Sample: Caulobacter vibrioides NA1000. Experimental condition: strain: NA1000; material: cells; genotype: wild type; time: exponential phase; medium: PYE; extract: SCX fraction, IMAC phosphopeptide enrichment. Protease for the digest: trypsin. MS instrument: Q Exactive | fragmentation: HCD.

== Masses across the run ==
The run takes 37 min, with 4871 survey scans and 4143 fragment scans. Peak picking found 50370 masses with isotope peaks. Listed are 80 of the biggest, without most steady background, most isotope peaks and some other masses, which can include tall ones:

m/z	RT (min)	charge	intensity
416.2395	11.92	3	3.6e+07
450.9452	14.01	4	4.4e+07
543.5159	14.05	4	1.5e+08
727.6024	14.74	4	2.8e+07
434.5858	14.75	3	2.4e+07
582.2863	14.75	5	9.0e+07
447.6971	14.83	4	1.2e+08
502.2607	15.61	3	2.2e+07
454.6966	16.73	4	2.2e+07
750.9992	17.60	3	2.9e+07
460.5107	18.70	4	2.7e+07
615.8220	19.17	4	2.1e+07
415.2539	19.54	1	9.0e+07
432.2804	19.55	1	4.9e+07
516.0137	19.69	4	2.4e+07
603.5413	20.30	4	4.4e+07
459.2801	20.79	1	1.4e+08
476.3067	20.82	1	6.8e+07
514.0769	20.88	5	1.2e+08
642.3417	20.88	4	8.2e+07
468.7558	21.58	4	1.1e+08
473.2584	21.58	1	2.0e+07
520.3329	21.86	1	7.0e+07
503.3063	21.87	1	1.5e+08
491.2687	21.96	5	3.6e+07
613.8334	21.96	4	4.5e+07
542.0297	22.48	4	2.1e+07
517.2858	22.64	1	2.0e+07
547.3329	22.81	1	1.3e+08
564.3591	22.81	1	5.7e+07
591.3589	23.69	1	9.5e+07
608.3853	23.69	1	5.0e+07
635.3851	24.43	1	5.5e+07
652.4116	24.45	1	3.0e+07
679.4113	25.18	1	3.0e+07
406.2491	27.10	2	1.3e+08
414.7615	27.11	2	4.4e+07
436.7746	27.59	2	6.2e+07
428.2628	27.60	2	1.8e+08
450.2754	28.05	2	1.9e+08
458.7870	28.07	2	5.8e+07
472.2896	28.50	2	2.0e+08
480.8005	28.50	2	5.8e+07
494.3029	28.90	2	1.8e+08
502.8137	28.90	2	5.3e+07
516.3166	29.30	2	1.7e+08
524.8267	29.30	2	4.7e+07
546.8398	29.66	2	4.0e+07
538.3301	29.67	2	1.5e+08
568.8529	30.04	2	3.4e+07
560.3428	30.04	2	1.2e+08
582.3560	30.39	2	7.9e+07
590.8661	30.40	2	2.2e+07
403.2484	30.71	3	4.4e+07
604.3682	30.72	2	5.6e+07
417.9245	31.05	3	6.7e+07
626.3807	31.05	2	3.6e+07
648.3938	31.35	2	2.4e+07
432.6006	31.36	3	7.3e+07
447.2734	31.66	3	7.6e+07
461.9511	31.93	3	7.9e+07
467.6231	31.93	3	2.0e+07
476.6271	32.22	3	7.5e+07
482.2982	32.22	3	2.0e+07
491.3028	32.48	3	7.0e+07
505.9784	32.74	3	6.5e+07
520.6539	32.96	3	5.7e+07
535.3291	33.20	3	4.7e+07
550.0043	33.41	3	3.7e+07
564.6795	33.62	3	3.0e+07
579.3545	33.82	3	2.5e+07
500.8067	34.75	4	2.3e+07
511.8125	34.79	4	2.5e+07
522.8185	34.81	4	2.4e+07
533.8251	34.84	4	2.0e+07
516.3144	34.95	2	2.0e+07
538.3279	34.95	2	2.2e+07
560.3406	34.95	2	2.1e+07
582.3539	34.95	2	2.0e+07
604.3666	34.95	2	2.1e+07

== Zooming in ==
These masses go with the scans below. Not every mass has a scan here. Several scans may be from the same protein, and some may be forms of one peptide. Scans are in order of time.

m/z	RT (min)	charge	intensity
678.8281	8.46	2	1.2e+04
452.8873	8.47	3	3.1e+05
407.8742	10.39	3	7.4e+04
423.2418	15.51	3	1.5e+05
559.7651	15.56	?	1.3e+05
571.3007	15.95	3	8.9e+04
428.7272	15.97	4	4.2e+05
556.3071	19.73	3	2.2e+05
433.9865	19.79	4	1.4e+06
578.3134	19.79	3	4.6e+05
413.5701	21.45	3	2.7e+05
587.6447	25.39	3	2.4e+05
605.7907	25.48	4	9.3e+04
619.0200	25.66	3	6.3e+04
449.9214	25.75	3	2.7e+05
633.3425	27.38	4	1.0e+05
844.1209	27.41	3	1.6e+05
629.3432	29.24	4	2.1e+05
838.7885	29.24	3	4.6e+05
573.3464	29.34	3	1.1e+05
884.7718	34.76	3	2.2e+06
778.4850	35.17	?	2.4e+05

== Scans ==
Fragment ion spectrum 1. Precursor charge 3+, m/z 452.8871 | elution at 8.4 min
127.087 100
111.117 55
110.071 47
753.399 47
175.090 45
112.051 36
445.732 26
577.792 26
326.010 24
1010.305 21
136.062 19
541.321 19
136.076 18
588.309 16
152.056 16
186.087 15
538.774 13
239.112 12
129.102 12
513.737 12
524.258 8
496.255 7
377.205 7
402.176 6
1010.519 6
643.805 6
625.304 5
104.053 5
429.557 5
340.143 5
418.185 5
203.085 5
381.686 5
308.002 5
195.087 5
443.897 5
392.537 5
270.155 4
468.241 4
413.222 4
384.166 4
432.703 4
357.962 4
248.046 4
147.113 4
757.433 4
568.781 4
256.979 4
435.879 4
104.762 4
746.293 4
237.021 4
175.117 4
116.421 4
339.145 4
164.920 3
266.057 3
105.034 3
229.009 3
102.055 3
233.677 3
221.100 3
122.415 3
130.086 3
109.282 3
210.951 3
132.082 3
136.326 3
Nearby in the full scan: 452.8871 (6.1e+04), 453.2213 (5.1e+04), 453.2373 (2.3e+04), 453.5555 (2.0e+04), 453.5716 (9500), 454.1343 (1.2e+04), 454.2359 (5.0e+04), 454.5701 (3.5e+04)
Peptide call: AMYTHPDHTRK, 99%
Annotation: 110.071 (imm. H), 753.399 (y6), 175.090 (a2), 445.732 (y7^2), 577.792 (y9^2), 541.321 (y4), 136.076 (imm. Y), 129.102 (y1-H2O), 496.255 (y8^2), 377.205 (y6^2), 402.176 (int. YTH), 104.053 (imm. M), 203.085 (b2), 384.166 (int. YTH-H2O), 147.113 (y1), 568.781 (y9-H2O^2), 130.086 (y1-NH3)

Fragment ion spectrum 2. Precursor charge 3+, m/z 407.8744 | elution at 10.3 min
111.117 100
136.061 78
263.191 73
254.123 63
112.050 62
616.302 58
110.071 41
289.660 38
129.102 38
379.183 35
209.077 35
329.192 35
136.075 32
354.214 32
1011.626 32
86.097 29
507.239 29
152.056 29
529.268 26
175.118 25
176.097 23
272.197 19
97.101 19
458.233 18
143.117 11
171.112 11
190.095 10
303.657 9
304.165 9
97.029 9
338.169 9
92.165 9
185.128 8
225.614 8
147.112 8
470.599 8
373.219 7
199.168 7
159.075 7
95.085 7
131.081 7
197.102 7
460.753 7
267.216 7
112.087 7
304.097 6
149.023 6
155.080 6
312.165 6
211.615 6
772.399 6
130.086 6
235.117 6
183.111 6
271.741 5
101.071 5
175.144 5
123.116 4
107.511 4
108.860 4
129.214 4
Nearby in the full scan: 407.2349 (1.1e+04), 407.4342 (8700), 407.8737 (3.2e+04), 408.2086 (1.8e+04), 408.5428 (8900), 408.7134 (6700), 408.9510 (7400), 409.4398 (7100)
Peptide call: [Formyl]-RGHAGVSAEGPR, 80%
Annotation: 254.123 (b5^2), 616.302 (y6), 110.071 (imm. H), 379.183 (b3), 329.192 (y3), 507.239 (b5), 529.268 (y5), 175.118 (y1), 458.233 (y4), 190.095 (b3^2), 303.657 (b6^2), 338.169 (b7-H2O^2), 225.614 (b4^2), 112.087 (imm. R-NH3), 312.165 (y3-NH3), 772.399 (y8)

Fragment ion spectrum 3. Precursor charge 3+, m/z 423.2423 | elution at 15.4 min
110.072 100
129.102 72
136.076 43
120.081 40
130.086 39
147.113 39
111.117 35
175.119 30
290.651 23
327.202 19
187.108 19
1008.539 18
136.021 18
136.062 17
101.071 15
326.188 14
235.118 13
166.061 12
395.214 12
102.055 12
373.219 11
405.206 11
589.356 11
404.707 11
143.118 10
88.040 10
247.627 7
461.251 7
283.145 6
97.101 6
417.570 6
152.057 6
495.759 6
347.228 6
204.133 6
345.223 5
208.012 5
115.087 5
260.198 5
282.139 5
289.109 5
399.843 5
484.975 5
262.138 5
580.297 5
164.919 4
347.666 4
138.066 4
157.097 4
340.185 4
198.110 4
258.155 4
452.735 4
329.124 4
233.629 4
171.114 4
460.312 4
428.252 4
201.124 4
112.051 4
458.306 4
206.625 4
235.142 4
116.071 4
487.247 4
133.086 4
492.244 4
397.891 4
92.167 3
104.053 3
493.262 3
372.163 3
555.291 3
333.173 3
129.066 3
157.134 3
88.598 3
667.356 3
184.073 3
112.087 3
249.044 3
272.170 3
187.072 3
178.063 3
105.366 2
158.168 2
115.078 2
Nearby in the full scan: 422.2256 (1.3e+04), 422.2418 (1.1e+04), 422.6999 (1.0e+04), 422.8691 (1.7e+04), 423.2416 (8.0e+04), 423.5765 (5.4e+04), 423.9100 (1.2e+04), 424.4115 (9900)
Peptide call: TRHQGVELSLK, 99%
Annotation: 110.072 (imm. H), 129.102 (y1-H2O), 130.086 (y1-NH3), 147.113 (y1), 290.651 (b5^2), 101.071 (imm. Q), 395.214 (b3), 102.055 (imm. E), 405.206 (b7^2 13C), 589.356 (y5), 404.707 (b7^2), 461.251 (b8^2), 417.570 (prec-NH3^3), 495.759 (b9-H2O^2), 347.228 (y3), 260.198 (y2), 282.139 (b5-NH3^2), 262.138 (b4^2), 580.297 (b5), 340.185 (b6^2), 198.110 (b3^2), 258.155 (b2), 452.735 (b8-NH3^2), 460.312 (y4), 428.252 (y8-H2O^2), 112.087 (imm. R-NH3)

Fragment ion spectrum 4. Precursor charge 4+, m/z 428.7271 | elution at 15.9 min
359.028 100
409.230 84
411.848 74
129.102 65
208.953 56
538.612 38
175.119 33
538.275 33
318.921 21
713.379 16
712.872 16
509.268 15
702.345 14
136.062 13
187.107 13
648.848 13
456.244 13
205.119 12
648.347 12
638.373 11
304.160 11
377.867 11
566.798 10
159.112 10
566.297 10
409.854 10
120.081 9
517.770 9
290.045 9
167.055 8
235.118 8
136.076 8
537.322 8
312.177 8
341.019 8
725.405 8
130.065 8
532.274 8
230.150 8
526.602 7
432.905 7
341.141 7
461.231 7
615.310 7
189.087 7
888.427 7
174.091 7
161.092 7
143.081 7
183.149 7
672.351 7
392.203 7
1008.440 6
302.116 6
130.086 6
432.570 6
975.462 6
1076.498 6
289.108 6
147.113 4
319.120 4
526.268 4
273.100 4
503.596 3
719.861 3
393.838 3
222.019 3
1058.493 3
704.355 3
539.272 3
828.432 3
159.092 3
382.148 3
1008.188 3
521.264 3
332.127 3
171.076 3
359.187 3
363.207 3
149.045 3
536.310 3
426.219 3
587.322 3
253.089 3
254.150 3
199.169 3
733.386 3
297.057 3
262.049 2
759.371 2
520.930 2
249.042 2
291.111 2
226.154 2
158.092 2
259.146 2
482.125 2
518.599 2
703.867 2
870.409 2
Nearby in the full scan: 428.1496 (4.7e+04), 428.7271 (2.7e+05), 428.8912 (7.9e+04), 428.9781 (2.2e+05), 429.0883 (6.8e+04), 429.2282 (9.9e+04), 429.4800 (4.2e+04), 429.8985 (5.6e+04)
Peptide call: VSTELRDWSTKPHR, 99%
Annotation: 409.230 (y3), 538.612 (y13^3 13C), 175.119 (y1), 538.275 (y13^3), 713.379 (y11^2 13C), 712.872 (y11^2), 509.268 (y12^3), 187.107 (b2), 648.848 (y10^2 13C), 456.244 (y7^2), 205.119 (y3^2), 648.347 (y10^2), 638.373 (y5), 159.112 (a2), 537.322 (y4), 312.177 (y2), 725.405 (y6), 432.905 (y10^3 13C), 392.203 (y3-NH3), 432.570 (y10^3), 704.355 (y11-NH3^2), 159.092 (imm. W), 363.207 (y6^2), 158.092 (y1-NH3), 703.867 (y11-H2O^2)

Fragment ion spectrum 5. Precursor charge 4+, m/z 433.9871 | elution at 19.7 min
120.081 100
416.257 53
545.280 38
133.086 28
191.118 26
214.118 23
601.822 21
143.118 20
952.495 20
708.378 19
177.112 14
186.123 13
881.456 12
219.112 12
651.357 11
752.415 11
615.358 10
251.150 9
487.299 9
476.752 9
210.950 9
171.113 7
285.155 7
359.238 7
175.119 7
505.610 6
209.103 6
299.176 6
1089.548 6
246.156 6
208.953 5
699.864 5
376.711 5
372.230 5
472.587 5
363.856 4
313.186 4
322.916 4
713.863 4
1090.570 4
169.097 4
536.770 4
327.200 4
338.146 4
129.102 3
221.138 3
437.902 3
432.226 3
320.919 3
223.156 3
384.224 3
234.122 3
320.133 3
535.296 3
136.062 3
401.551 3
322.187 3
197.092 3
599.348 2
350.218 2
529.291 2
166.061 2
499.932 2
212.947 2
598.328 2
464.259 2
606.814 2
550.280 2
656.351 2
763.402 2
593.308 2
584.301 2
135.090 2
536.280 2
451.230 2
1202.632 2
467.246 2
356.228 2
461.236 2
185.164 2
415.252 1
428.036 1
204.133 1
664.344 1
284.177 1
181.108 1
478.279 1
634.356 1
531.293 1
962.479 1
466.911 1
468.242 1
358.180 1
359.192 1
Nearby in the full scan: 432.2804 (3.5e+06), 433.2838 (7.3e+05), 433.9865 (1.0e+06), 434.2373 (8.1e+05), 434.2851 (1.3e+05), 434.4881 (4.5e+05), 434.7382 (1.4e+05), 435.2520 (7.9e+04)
Peptide call: FAVNVLHAEHQQLAR, 99%
Annotation: 120.081 (imm. F), 545.280 (y9^2), 191.118 (a2), 214.118 (int. VN), 601.822 (y10^2), 143.118 (int. AV-CO), 952.495 (y8), 708.378 (y12^2), 186.123 (int. VN-CO), 881.456 (y7), 219.112 (b2), 651.357 (y11^2), 752.415 (y6), 615.358 (y5), 251.150 (int. LH), 487.299 (y4), 476.752 (y8^2), 171.113 (int. AV), 285.155 (int. AVN), 359.238 (y3), 175.119 (y1), 505.610 (y13^3), 209.103 (int. HA), 1089.548 (y9), 246.156 (y2), 699.864 (y12-NH3^2), 376.711 (y6^2), 472.587 (y12^3), 363.856 (y9^3), 313.186 (int. VNV), 536.770 (y9-NH3^2), 327.200 (int. NVL), 338.146 (int. HAE), 432.226 (b4), 223.156 (int. LH-CO), 384.224 (int. AVNV), 320.133 (int. HAE-H2O), 401.551 (y10^3), 322.187 (int. LHA), 350.218 (int. VLH), 529.291 (y14^3), 598.328 (y5-NH3), 464.259 (int. NVLH), 593.308 (y10-NH3^2), 536.280 (y9-H2O^2), 451.230 (int. LHAE), 1202.632 (y10), 181.108 (int. HA-CO), 531.293 (b5), 468.242 (y8-NH3^2)

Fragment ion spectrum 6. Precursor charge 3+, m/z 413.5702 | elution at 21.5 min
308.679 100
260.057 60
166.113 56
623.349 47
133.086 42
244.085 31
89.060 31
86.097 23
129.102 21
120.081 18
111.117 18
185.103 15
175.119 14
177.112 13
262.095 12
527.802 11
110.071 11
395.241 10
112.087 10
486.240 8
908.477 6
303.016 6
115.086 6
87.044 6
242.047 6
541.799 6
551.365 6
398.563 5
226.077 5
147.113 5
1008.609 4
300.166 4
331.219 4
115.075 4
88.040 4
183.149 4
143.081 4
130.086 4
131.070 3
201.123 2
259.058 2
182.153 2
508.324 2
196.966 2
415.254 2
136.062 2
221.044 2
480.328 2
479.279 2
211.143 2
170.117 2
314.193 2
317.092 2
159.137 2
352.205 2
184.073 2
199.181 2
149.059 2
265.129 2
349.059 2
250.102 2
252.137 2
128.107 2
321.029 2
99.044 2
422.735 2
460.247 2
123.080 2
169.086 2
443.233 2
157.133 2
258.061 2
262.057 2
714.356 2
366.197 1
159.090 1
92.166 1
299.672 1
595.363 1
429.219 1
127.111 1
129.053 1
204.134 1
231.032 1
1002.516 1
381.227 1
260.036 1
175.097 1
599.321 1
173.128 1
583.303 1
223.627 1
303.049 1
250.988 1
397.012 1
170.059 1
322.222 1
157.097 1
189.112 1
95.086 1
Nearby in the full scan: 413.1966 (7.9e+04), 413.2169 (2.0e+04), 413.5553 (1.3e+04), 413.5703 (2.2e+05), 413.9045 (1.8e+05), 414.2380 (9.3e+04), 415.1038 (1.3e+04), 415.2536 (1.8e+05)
Peptide call: [Formyl]-RPILDLGDRR, 80%
Annotation: 308.679 (y5^2), 166.113 (y2^2), 623.349 (b5), 86.097 (imm. L/I), 185.103 (b1), 175.119 (y1), 527.802 (y9^2), 395.241 (b3), 112.087 (imm. R-NH3), 486.240 (y4-NH3), 908.477 (b8), 300.166 (y5-NH3^2), 331.219 (y2), 88.040 (imm. D), 183.149 (int. PI-CO), 508.324 (b4), 480.328 (a4), 479.279 (y8^2), 211.143 (int. PI), 314.193 (y2-NH3), 352.205 (y9^3), 265.129 (b2-NH3), 252.137 (y4^2), 422.735 (y7^2), 714.356 (y6-NH3), 366.197 (y6^2), 299.672 (y5-H2O^2), 429.219 (y3-NH3), 599.321 (y5-NH3), 223.627 (y3^2)

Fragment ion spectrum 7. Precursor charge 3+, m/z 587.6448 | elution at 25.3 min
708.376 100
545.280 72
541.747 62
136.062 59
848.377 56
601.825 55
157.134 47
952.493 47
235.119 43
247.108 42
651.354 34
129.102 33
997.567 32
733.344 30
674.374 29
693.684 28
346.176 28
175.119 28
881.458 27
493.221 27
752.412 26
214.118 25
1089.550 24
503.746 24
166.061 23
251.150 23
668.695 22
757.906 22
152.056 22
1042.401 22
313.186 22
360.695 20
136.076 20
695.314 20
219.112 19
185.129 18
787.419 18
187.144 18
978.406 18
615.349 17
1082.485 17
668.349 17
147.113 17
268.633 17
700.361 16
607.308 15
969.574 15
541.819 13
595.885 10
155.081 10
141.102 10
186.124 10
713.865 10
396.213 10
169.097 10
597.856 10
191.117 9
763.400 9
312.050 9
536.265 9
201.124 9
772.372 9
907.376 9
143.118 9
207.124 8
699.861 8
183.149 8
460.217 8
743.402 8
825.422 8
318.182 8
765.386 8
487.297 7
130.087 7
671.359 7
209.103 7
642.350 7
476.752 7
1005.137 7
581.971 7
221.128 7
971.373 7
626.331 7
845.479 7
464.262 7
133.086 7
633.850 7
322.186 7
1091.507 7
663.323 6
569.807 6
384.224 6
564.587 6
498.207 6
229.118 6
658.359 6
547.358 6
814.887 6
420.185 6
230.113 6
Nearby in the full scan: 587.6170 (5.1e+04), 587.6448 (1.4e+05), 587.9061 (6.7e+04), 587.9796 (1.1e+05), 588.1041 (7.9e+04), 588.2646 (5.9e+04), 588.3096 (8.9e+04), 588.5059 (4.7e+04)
Compared with scan 5, the neutral mass is about 27.99 Da heavier. Recurring here: scan 5's y7, y8, y8^2, y9, y9^2, y10^2, y11^2 and y12^2. Shifted by that mass: scan 5's b2 to 247.108, b4 to 460.217.
Peptide call: [Formyl]-FAVNVLHAEHQQLAR, 80%
Annotation: 708.376 (y12^2), 545.280 (y9^2), 601.825 (y10^2), 952.493 (y8), 247.108 (b2), 651.354 (y11^2), 346.176 (b3), 175.119 (y1), 881.458 (y7), 752.412 (y6), 1089.550 (y9), 757.906 (y13^2), 313.186 (int. VNV), 219.112 (a2), 615.349 (y5), 396.213 (b7-H2O^2), 536.265 (y9-H2O^2), 699.861 (y12-NH3^2), 460.217 (b4), 318.182 (a3), 487.297 (y4), 642.350 (y11-H2O^2), 476.752 (y8^2), 581.971 (prec-NH3^3), 464.262 (int. NVLH), 322.186 (int. LHA), 384.224 (int. AVNV)

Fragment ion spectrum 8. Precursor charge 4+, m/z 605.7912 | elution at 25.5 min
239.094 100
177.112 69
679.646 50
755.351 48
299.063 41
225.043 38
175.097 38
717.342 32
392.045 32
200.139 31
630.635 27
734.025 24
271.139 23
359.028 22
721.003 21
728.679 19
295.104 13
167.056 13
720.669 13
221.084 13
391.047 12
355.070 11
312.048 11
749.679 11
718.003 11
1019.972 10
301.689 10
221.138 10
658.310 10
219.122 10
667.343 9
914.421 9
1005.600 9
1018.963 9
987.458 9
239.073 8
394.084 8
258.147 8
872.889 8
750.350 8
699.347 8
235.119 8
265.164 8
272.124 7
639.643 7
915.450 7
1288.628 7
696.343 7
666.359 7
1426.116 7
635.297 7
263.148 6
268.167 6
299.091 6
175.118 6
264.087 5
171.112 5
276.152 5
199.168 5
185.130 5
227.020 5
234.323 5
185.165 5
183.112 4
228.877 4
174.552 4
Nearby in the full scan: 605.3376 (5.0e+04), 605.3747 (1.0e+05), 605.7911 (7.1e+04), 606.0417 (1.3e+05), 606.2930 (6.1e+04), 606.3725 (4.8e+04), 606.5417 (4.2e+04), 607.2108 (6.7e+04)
Peptide call: no confident match

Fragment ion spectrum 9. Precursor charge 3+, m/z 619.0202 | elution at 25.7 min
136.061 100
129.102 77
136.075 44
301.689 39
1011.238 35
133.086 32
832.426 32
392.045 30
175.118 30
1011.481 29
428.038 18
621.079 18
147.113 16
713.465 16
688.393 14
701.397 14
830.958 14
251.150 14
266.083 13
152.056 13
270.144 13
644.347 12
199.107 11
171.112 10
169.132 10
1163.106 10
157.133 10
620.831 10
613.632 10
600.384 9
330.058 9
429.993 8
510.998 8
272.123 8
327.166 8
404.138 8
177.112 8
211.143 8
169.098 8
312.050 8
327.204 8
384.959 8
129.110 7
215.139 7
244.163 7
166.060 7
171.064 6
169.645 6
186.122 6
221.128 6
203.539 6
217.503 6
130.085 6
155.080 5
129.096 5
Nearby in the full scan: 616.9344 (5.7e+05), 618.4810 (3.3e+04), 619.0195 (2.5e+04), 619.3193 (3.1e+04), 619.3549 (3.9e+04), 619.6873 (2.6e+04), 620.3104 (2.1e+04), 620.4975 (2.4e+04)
Peptide call: [Formyl]-GLAGKLPAGDYALSRLPK, 40%
Annotation: 129.102 (y1-H2O), 136.075 (imm. Y), 147.113 (y1), 713.465 (y6), 270.144 (b3), 644.347 (y12^2), 199.107 (b2), 171.112 (a2), 600.384 (y5), 327.166 (b4), 244.163 (y2), 130.085 (y1-NH3)

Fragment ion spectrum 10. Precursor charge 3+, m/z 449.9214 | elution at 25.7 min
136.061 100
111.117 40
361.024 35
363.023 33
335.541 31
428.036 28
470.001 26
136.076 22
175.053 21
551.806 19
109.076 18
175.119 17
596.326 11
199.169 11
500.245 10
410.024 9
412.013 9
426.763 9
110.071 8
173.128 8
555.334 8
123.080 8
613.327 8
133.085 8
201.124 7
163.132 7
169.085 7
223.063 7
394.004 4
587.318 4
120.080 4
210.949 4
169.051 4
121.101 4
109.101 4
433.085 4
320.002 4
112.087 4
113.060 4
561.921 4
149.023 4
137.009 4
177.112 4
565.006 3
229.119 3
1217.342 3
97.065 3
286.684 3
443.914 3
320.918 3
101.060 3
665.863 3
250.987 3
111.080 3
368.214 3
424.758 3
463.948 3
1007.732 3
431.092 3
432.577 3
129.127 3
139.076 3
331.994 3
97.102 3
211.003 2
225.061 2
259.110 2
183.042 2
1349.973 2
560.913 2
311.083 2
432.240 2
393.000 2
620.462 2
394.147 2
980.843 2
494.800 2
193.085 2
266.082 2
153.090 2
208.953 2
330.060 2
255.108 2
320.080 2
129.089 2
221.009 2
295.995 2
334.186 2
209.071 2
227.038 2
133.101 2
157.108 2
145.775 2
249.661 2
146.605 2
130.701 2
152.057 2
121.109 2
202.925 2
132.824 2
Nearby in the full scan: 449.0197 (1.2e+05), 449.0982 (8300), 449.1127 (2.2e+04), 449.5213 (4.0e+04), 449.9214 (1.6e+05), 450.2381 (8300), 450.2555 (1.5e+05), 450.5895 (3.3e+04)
Peptide call: [Formyl]-SLDRLYGALRR, 55%
Annotation: 335.541 (y8^3), 136.076 (imm. Y), 551.806 (y9-NH3^2), 175.119 (y1), 500.245 (b4), 555.334 (y5-NH3), 613.327 (b5), 201.124 (a2), 587.318 (b10^2), 112.087 (imm. R-NH3), 229.119 (b2), 286.684 (y5^2), 443.914 (prec-H2O^3), 368.214 (y6^2), 424.758 (y7^2), 157.108 (y1-H2O), 249.661 (y4-NH3^2)

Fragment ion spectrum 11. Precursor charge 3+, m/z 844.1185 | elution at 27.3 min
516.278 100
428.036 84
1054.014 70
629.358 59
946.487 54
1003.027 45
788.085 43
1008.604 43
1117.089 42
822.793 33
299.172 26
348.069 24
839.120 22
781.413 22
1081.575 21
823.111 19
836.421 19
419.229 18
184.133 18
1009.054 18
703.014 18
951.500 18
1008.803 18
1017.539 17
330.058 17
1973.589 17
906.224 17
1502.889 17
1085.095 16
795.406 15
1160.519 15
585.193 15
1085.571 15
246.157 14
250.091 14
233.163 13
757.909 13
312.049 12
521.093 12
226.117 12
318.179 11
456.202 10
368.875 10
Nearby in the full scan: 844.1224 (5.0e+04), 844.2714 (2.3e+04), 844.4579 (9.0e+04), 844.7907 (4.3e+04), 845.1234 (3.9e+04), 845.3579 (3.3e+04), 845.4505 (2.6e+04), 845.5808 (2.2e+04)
Peptide call: GLQAGVIHELLTGHSAM[Oxidation]AVLPTGGGK, 90%
Annotation: 516.278 (y6), 629.358 (y7), 946.487 (y10), 1003.027 (y20^2), 299.172 (b3), 419.229 (y5), 951.500 (b19^2), 1017.539 (y11), 318.179 (y4)

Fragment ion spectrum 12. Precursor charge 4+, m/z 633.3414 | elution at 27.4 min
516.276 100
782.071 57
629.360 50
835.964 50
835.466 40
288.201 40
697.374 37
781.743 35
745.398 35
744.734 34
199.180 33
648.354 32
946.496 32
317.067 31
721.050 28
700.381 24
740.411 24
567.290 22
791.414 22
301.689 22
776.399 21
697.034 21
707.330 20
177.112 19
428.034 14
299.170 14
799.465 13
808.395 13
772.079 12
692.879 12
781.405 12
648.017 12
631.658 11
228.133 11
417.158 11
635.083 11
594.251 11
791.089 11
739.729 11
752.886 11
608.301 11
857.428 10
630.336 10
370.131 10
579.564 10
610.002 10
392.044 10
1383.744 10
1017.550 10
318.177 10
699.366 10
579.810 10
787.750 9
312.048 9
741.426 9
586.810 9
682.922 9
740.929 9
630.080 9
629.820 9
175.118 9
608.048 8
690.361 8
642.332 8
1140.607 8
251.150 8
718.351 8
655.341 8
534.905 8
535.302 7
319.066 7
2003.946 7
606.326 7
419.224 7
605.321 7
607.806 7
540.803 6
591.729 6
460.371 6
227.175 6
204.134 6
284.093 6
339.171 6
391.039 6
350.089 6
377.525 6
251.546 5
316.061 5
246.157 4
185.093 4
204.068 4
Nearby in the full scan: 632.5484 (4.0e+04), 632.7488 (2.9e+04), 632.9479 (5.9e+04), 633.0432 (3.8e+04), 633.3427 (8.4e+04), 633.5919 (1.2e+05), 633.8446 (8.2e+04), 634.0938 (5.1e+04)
The same neutral mass as scan 11, at another charge and at about the same time. The peaks in common include scan 11's b3, y4, y5, y6, y7 and y10.
Peptide call: GLQAGVIHELLTGHSAM[Oxidation]AVLPTGGGK, 90%
Annotation: 516.276 (y6), 629.360 (y7), 744.734 (y23^3), 946.496 (y10), 721.050 (y22^3), 299.170 (b3), 799.465 (y9), 228.133 (int. AGV), 857.428 (b17-H2O^2), 318.177 (y4), 419.224 (y5), 204.134 (y2)

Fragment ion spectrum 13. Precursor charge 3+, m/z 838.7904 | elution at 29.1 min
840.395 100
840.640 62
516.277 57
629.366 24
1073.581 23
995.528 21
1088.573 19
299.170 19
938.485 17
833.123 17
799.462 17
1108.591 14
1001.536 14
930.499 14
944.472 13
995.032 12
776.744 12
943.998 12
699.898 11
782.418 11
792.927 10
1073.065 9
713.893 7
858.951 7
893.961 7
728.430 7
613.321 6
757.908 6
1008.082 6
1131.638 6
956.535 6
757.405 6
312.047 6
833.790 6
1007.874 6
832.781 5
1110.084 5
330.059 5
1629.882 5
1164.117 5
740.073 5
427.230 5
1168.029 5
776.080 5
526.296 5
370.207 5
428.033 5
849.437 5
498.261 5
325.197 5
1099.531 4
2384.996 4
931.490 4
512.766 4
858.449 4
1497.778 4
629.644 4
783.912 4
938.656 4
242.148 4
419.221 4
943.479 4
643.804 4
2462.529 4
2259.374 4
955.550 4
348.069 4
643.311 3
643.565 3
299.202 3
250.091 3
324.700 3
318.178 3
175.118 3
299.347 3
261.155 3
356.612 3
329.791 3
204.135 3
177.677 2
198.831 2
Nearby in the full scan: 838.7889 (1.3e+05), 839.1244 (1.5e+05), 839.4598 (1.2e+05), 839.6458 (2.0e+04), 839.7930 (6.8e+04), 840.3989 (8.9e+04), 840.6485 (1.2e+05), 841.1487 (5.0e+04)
Against scan 11, this peptide measures about 15.98 Da lighter. Recurring here: scan 11's b3, y4, y5, y6 and y7. Moved by the same mass, divided by the ion's charge: that scan's y10 to 930.499, y11 to 1001.536, y20^2 to 995.032.
Peptide call: GLQAGVIHELLTGHSAMAVLPTGGGK, 99%
Annotation: 516.277 (y6), 629.366 (y7), 995.528 (y20^2 13C), 1088.573 (y12), 299.170 (b3), 938.485 (y19^2), 833.123 (prec-NH3^3), 799.462 (y9), 1108.591 (y23^2), 1001.536 (y11), 930.499 (y10), 995.032 (y20^2), 792.927 (b16^2), 1073.065 (y22^2), 713.893 (b14^2), 858.951 (b17^2 13C), 893.961 (b18^2), 728.430 (y8), 613.321 (y13^2), 757.908 (b15^2 13C), 1131.638 (b11), 757.405 (b15^2), 832.781 (prec-H2O^3), 1164.117 (y24-NH3^2), 427.230 (b5), 526.296 (b6), 370.207 (b4), 849.437 (b17-H2O^2), 498.261 (y6-H2O), 858.449 (b17^2), 783.912 (b16-H2O^2), 242.148 (int. LQ), 419.221 (y5), 318.178 (y4), 261.155 (y3), 204.135 (y2)

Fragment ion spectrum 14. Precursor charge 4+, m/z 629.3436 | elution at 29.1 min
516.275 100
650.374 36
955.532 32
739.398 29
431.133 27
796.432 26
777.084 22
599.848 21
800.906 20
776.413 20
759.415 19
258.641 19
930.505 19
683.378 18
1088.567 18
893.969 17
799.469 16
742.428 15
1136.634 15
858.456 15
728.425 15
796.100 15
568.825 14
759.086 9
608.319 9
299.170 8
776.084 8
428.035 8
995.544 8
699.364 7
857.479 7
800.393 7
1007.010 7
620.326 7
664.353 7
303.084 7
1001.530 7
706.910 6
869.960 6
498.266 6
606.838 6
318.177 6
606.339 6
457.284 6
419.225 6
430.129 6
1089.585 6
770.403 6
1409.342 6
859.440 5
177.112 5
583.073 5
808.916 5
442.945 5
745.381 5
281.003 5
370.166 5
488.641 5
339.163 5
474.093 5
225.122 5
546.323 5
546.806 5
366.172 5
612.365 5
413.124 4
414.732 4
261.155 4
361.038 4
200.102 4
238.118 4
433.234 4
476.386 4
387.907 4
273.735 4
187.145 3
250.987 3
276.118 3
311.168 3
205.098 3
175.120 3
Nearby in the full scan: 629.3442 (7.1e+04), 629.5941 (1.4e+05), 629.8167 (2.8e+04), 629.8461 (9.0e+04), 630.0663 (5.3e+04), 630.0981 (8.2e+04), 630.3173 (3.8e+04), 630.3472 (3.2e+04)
The same neutral mass as scan 13, at another charge and at about the same time. Recurring here: scan 13's y4, y5, y6, y8, y9, y10, y11 and y12.
Peptide call: GLQAGVIHELLTGHSAMAVLPTGGGK, 90%
Annotation: 516.275 (y6), 739.398 (y23^3), 796.432 (y17-H2O^2), 759.415 (b8-NH3), 258.641 (y6^2), 930.505 (y10), 1088.567 (y12), 893.969 (b18^2), 799.469 (y9), 858.456 (b17^2), 728.425 (y8), 299.170 (b3), 1001.530 (y11), 869.960 (y18^2), 498.266 (y6-H2O), 318.177 (y4), 419.225 (y5), 261.155 (y3)

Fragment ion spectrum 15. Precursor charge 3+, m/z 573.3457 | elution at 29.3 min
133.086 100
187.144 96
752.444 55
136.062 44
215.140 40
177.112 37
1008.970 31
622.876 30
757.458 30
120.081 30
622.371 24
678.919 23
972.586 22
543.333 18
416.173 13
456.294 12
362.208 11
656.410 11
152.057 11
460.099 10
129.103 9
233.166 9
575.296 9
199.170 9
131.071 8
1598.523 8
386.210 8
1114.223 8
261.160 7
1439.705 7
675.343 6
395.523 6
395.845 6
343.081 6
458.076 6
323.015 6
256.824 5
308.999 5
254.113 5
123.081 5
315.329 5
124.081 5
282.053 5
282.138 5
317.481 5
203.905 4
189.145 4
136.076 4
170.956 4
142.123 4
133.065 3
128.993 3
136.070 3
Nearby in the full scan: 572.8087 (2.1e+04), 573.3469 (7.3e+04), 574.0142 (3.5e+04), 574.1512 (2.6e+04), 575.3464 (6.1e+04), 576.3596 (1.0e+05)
Peptide call: TLFLGTLSKTLSPALR, 99%
Annotation: 187.144 (a2), 752.444 (y14^2), 215.140 (b2), 622.876 (y12^2 13C), 757.458 (y7), 120.081 (imm. F), 622.371 (y12^2), 678.919 (y13^2), 972.586 (y9), 456.294 (y4), 362.208 (b3), 656.410 (y6), 233.166 (int. LF-CO), 261.160 (int. LF)

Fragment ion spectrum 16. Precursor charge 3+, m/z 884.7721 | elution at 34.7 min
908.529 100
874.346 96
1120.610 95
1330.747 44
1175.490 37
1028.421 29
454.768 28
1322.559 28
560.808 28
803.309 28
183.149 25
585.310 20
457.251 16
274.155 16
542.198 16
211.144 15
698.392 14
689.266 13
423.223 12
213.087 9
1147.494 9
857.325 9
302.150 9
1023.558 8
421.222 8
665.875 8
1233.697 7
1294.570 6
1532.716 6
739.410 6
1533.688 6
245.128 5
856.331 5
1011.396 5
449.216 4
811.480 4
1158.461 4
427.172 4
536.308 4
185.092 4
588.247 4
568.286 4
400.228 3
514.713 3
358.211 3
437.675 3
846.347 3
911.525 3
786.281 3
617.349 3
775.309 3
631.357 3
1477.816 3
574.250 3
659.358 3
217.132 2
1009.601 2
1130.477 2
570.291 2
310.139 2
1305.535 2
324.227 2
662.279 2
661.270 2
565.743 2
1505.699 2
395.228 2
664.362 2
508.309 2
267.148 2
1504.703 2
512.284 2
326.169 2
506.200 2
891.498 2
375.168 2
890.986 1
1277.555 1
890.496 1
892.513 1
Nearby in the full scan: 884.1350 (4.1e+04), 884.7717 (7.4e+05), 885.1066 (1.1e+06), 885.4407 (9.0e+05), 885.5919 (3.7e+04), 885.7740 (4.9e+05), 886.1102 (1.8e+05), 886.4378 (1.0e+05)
Peptide call: [Formyl]-FNHDFNAPGFFPLPDPLIQGPGAR, 85%
Annotation: 908.529 (y9), 874.346 (b7), 1120.610 (y11), 1330.747 (y13), 1175.490 (b10), 1028.421 (b9), 454.768 (y9^2), 1322.559 (b11), 560.808 (y11^2), 803.309 (b6), 183.149 (int. PL-CO), 585.310 (y6), 457.251 (y5), 542.198 (b4), 211.144 (int. PL), 698.392 (y7), 689.266 (b5), 423.223 (int. PLPD), 213.087 (int. PD), 1147.494 (a10), 857.325 (b7-NH3), 302.150 (int. PGF), 1023.558 (y10), 665.875 (y13^2), 1233.697 (y12), 1294.570 (a11), 739.410 (y14^2), 245.128 (int. FP), 856.331 (b7-H2O), 1011.396 (b9-NH3), 449.216 (int. PGFF), 811.480 (y8), 1158.461 (b10-NH3), 427.172 (b3), 536.308 (int. PDPLI), 185.092 (int. PD-CO), 588.247 (b10^2), 568.286 (y6-NH3), 400.228 (y4), 514.713 (b9^2), 358.211 (int. FPL), 437.675 (b7^2), 846.347 (a7), 786.281 (b6-NH3), 617.349 (y12^2), 775.309 (a6), 1477.816 (y14), 659.358 (int. PGFFPL), 217.132 (int. FP-CO), 310.139 (int. PDP), 1305.535 (b11-NH3), 324.227 (int. PLI), 661.270 (a5), 664.362 (int. PDPLIQ), 512.284 (y10^2), 326.169 (int. LPD), 506.200 (b9-NH3^2), 891.498 (y9-NH3)

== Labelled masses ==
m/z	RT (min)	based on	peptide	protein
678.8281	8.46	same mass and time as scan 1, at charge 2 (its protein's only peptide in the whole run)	AMYTHPDHTRK	Acetyltransferase (A0A0H3C785) (rests on one peptide)
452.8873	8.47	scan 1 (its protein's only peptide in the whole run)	AMYTHPDHTRK	Acetyltransferase (A0A0H3C785) (rests on one peptide)
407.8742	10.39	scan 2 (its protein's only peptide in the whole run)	[Formyl]-RGHAGVSAEGPR (uncertain)	Zn-dependent protease TldD (A0A0H3CDI5), if the peptide is right (rests on one peptide)
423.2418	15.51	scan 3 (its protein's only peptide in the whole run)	TRHQGVELSLK	TonB-dependent receptor (A0A0H3C625) (rests on one peptide)
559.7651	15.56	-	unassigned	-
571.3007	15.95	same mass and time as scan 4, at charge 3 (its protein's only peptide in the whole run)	VSTELRDWSTKPHR	Lipoprotein (A0A0H3CCJ3) (rests on one peptide)
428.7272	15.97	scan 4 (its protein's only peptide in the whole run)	VSTELRDWSTKPHR	Lipoprotein (A0A0H3CCJ3) (rests on one peptide)
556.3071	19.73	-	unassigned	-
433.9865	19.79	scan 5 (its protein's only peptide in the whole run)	FAVNVLHAEHQQLAR	FMN reductase (A0A0H3CAG3) (rests on one peptide)
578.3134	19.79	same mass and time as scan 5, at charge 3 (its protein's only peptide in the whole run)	FAVNVLHAEHQQLAR	FMN reductase (A0A0H3CAG3) (rests on one peptide)
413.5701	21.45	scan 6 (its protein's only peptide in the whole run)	[Formyl]-RPILDLGDRR (uncertain)	Spx/MgsR-related protein (A0A0H3CA40), if the peptide is right (rests on one peptide)
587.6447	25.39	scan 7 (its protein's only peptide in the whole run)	[Formyl]-FAVNVLHAEHQQLAR (uncertain)	FMN reductase (A0A0H3CAG3), if the peptide is right (rests on one peptide)
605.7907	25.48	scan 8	unassigned	-
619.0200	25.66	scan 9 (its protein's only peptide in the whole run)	[Formyl]-GLAGKLPAGDYALSRLPK (only a guess)	Leucyl aminopeptidase (A0A0H3CDR6), if the peptide is right (rests on one peptide)
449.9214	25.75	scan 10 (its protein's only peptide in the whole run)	[Formyl]-SLDRLYGALRR (uncertain)	cysS, if the peptide is right (rests on one peptide)
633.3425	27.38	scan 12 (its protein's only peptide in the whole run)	GLQAGVIHELLTGHSAM[Oxidation]AVLPTGGGK	DNA helicase RecQ (A0A0H3CDG4) (rests on one peptide)
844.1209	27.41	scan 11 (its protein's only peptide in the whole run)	GLQAGVIHELLTGHSAM[Oxidation]AVLPTGGGK	DNA helicase RecQ (A0A0H3CDG4) (rests on one peptide)
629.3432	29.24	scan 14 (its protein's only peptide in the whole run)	GLQAGVIHELLTGHSAMAVLPTGGGK	DNA helicase RecQ (A0A0H3CDG4) (rests on one peptide)
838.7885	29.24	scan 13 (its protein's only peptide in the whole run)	GLQAGVIHELLTGHSAMAVLPTGGGK	DNA helicase RecQ (A0A0H3CDG4) (rests on one peptide)
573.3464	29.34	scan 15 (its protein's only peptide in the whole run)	TLFLGTLSKTLSPALR	Aminotransferase class I family protein (A0A0H3C9C3) (rests on one peptide)
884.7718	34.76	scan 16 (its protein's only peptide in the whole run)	[Formyl]-FNHDFNAPGFFPLPDPLIQGPGAR	trpS (rests on one peptide)
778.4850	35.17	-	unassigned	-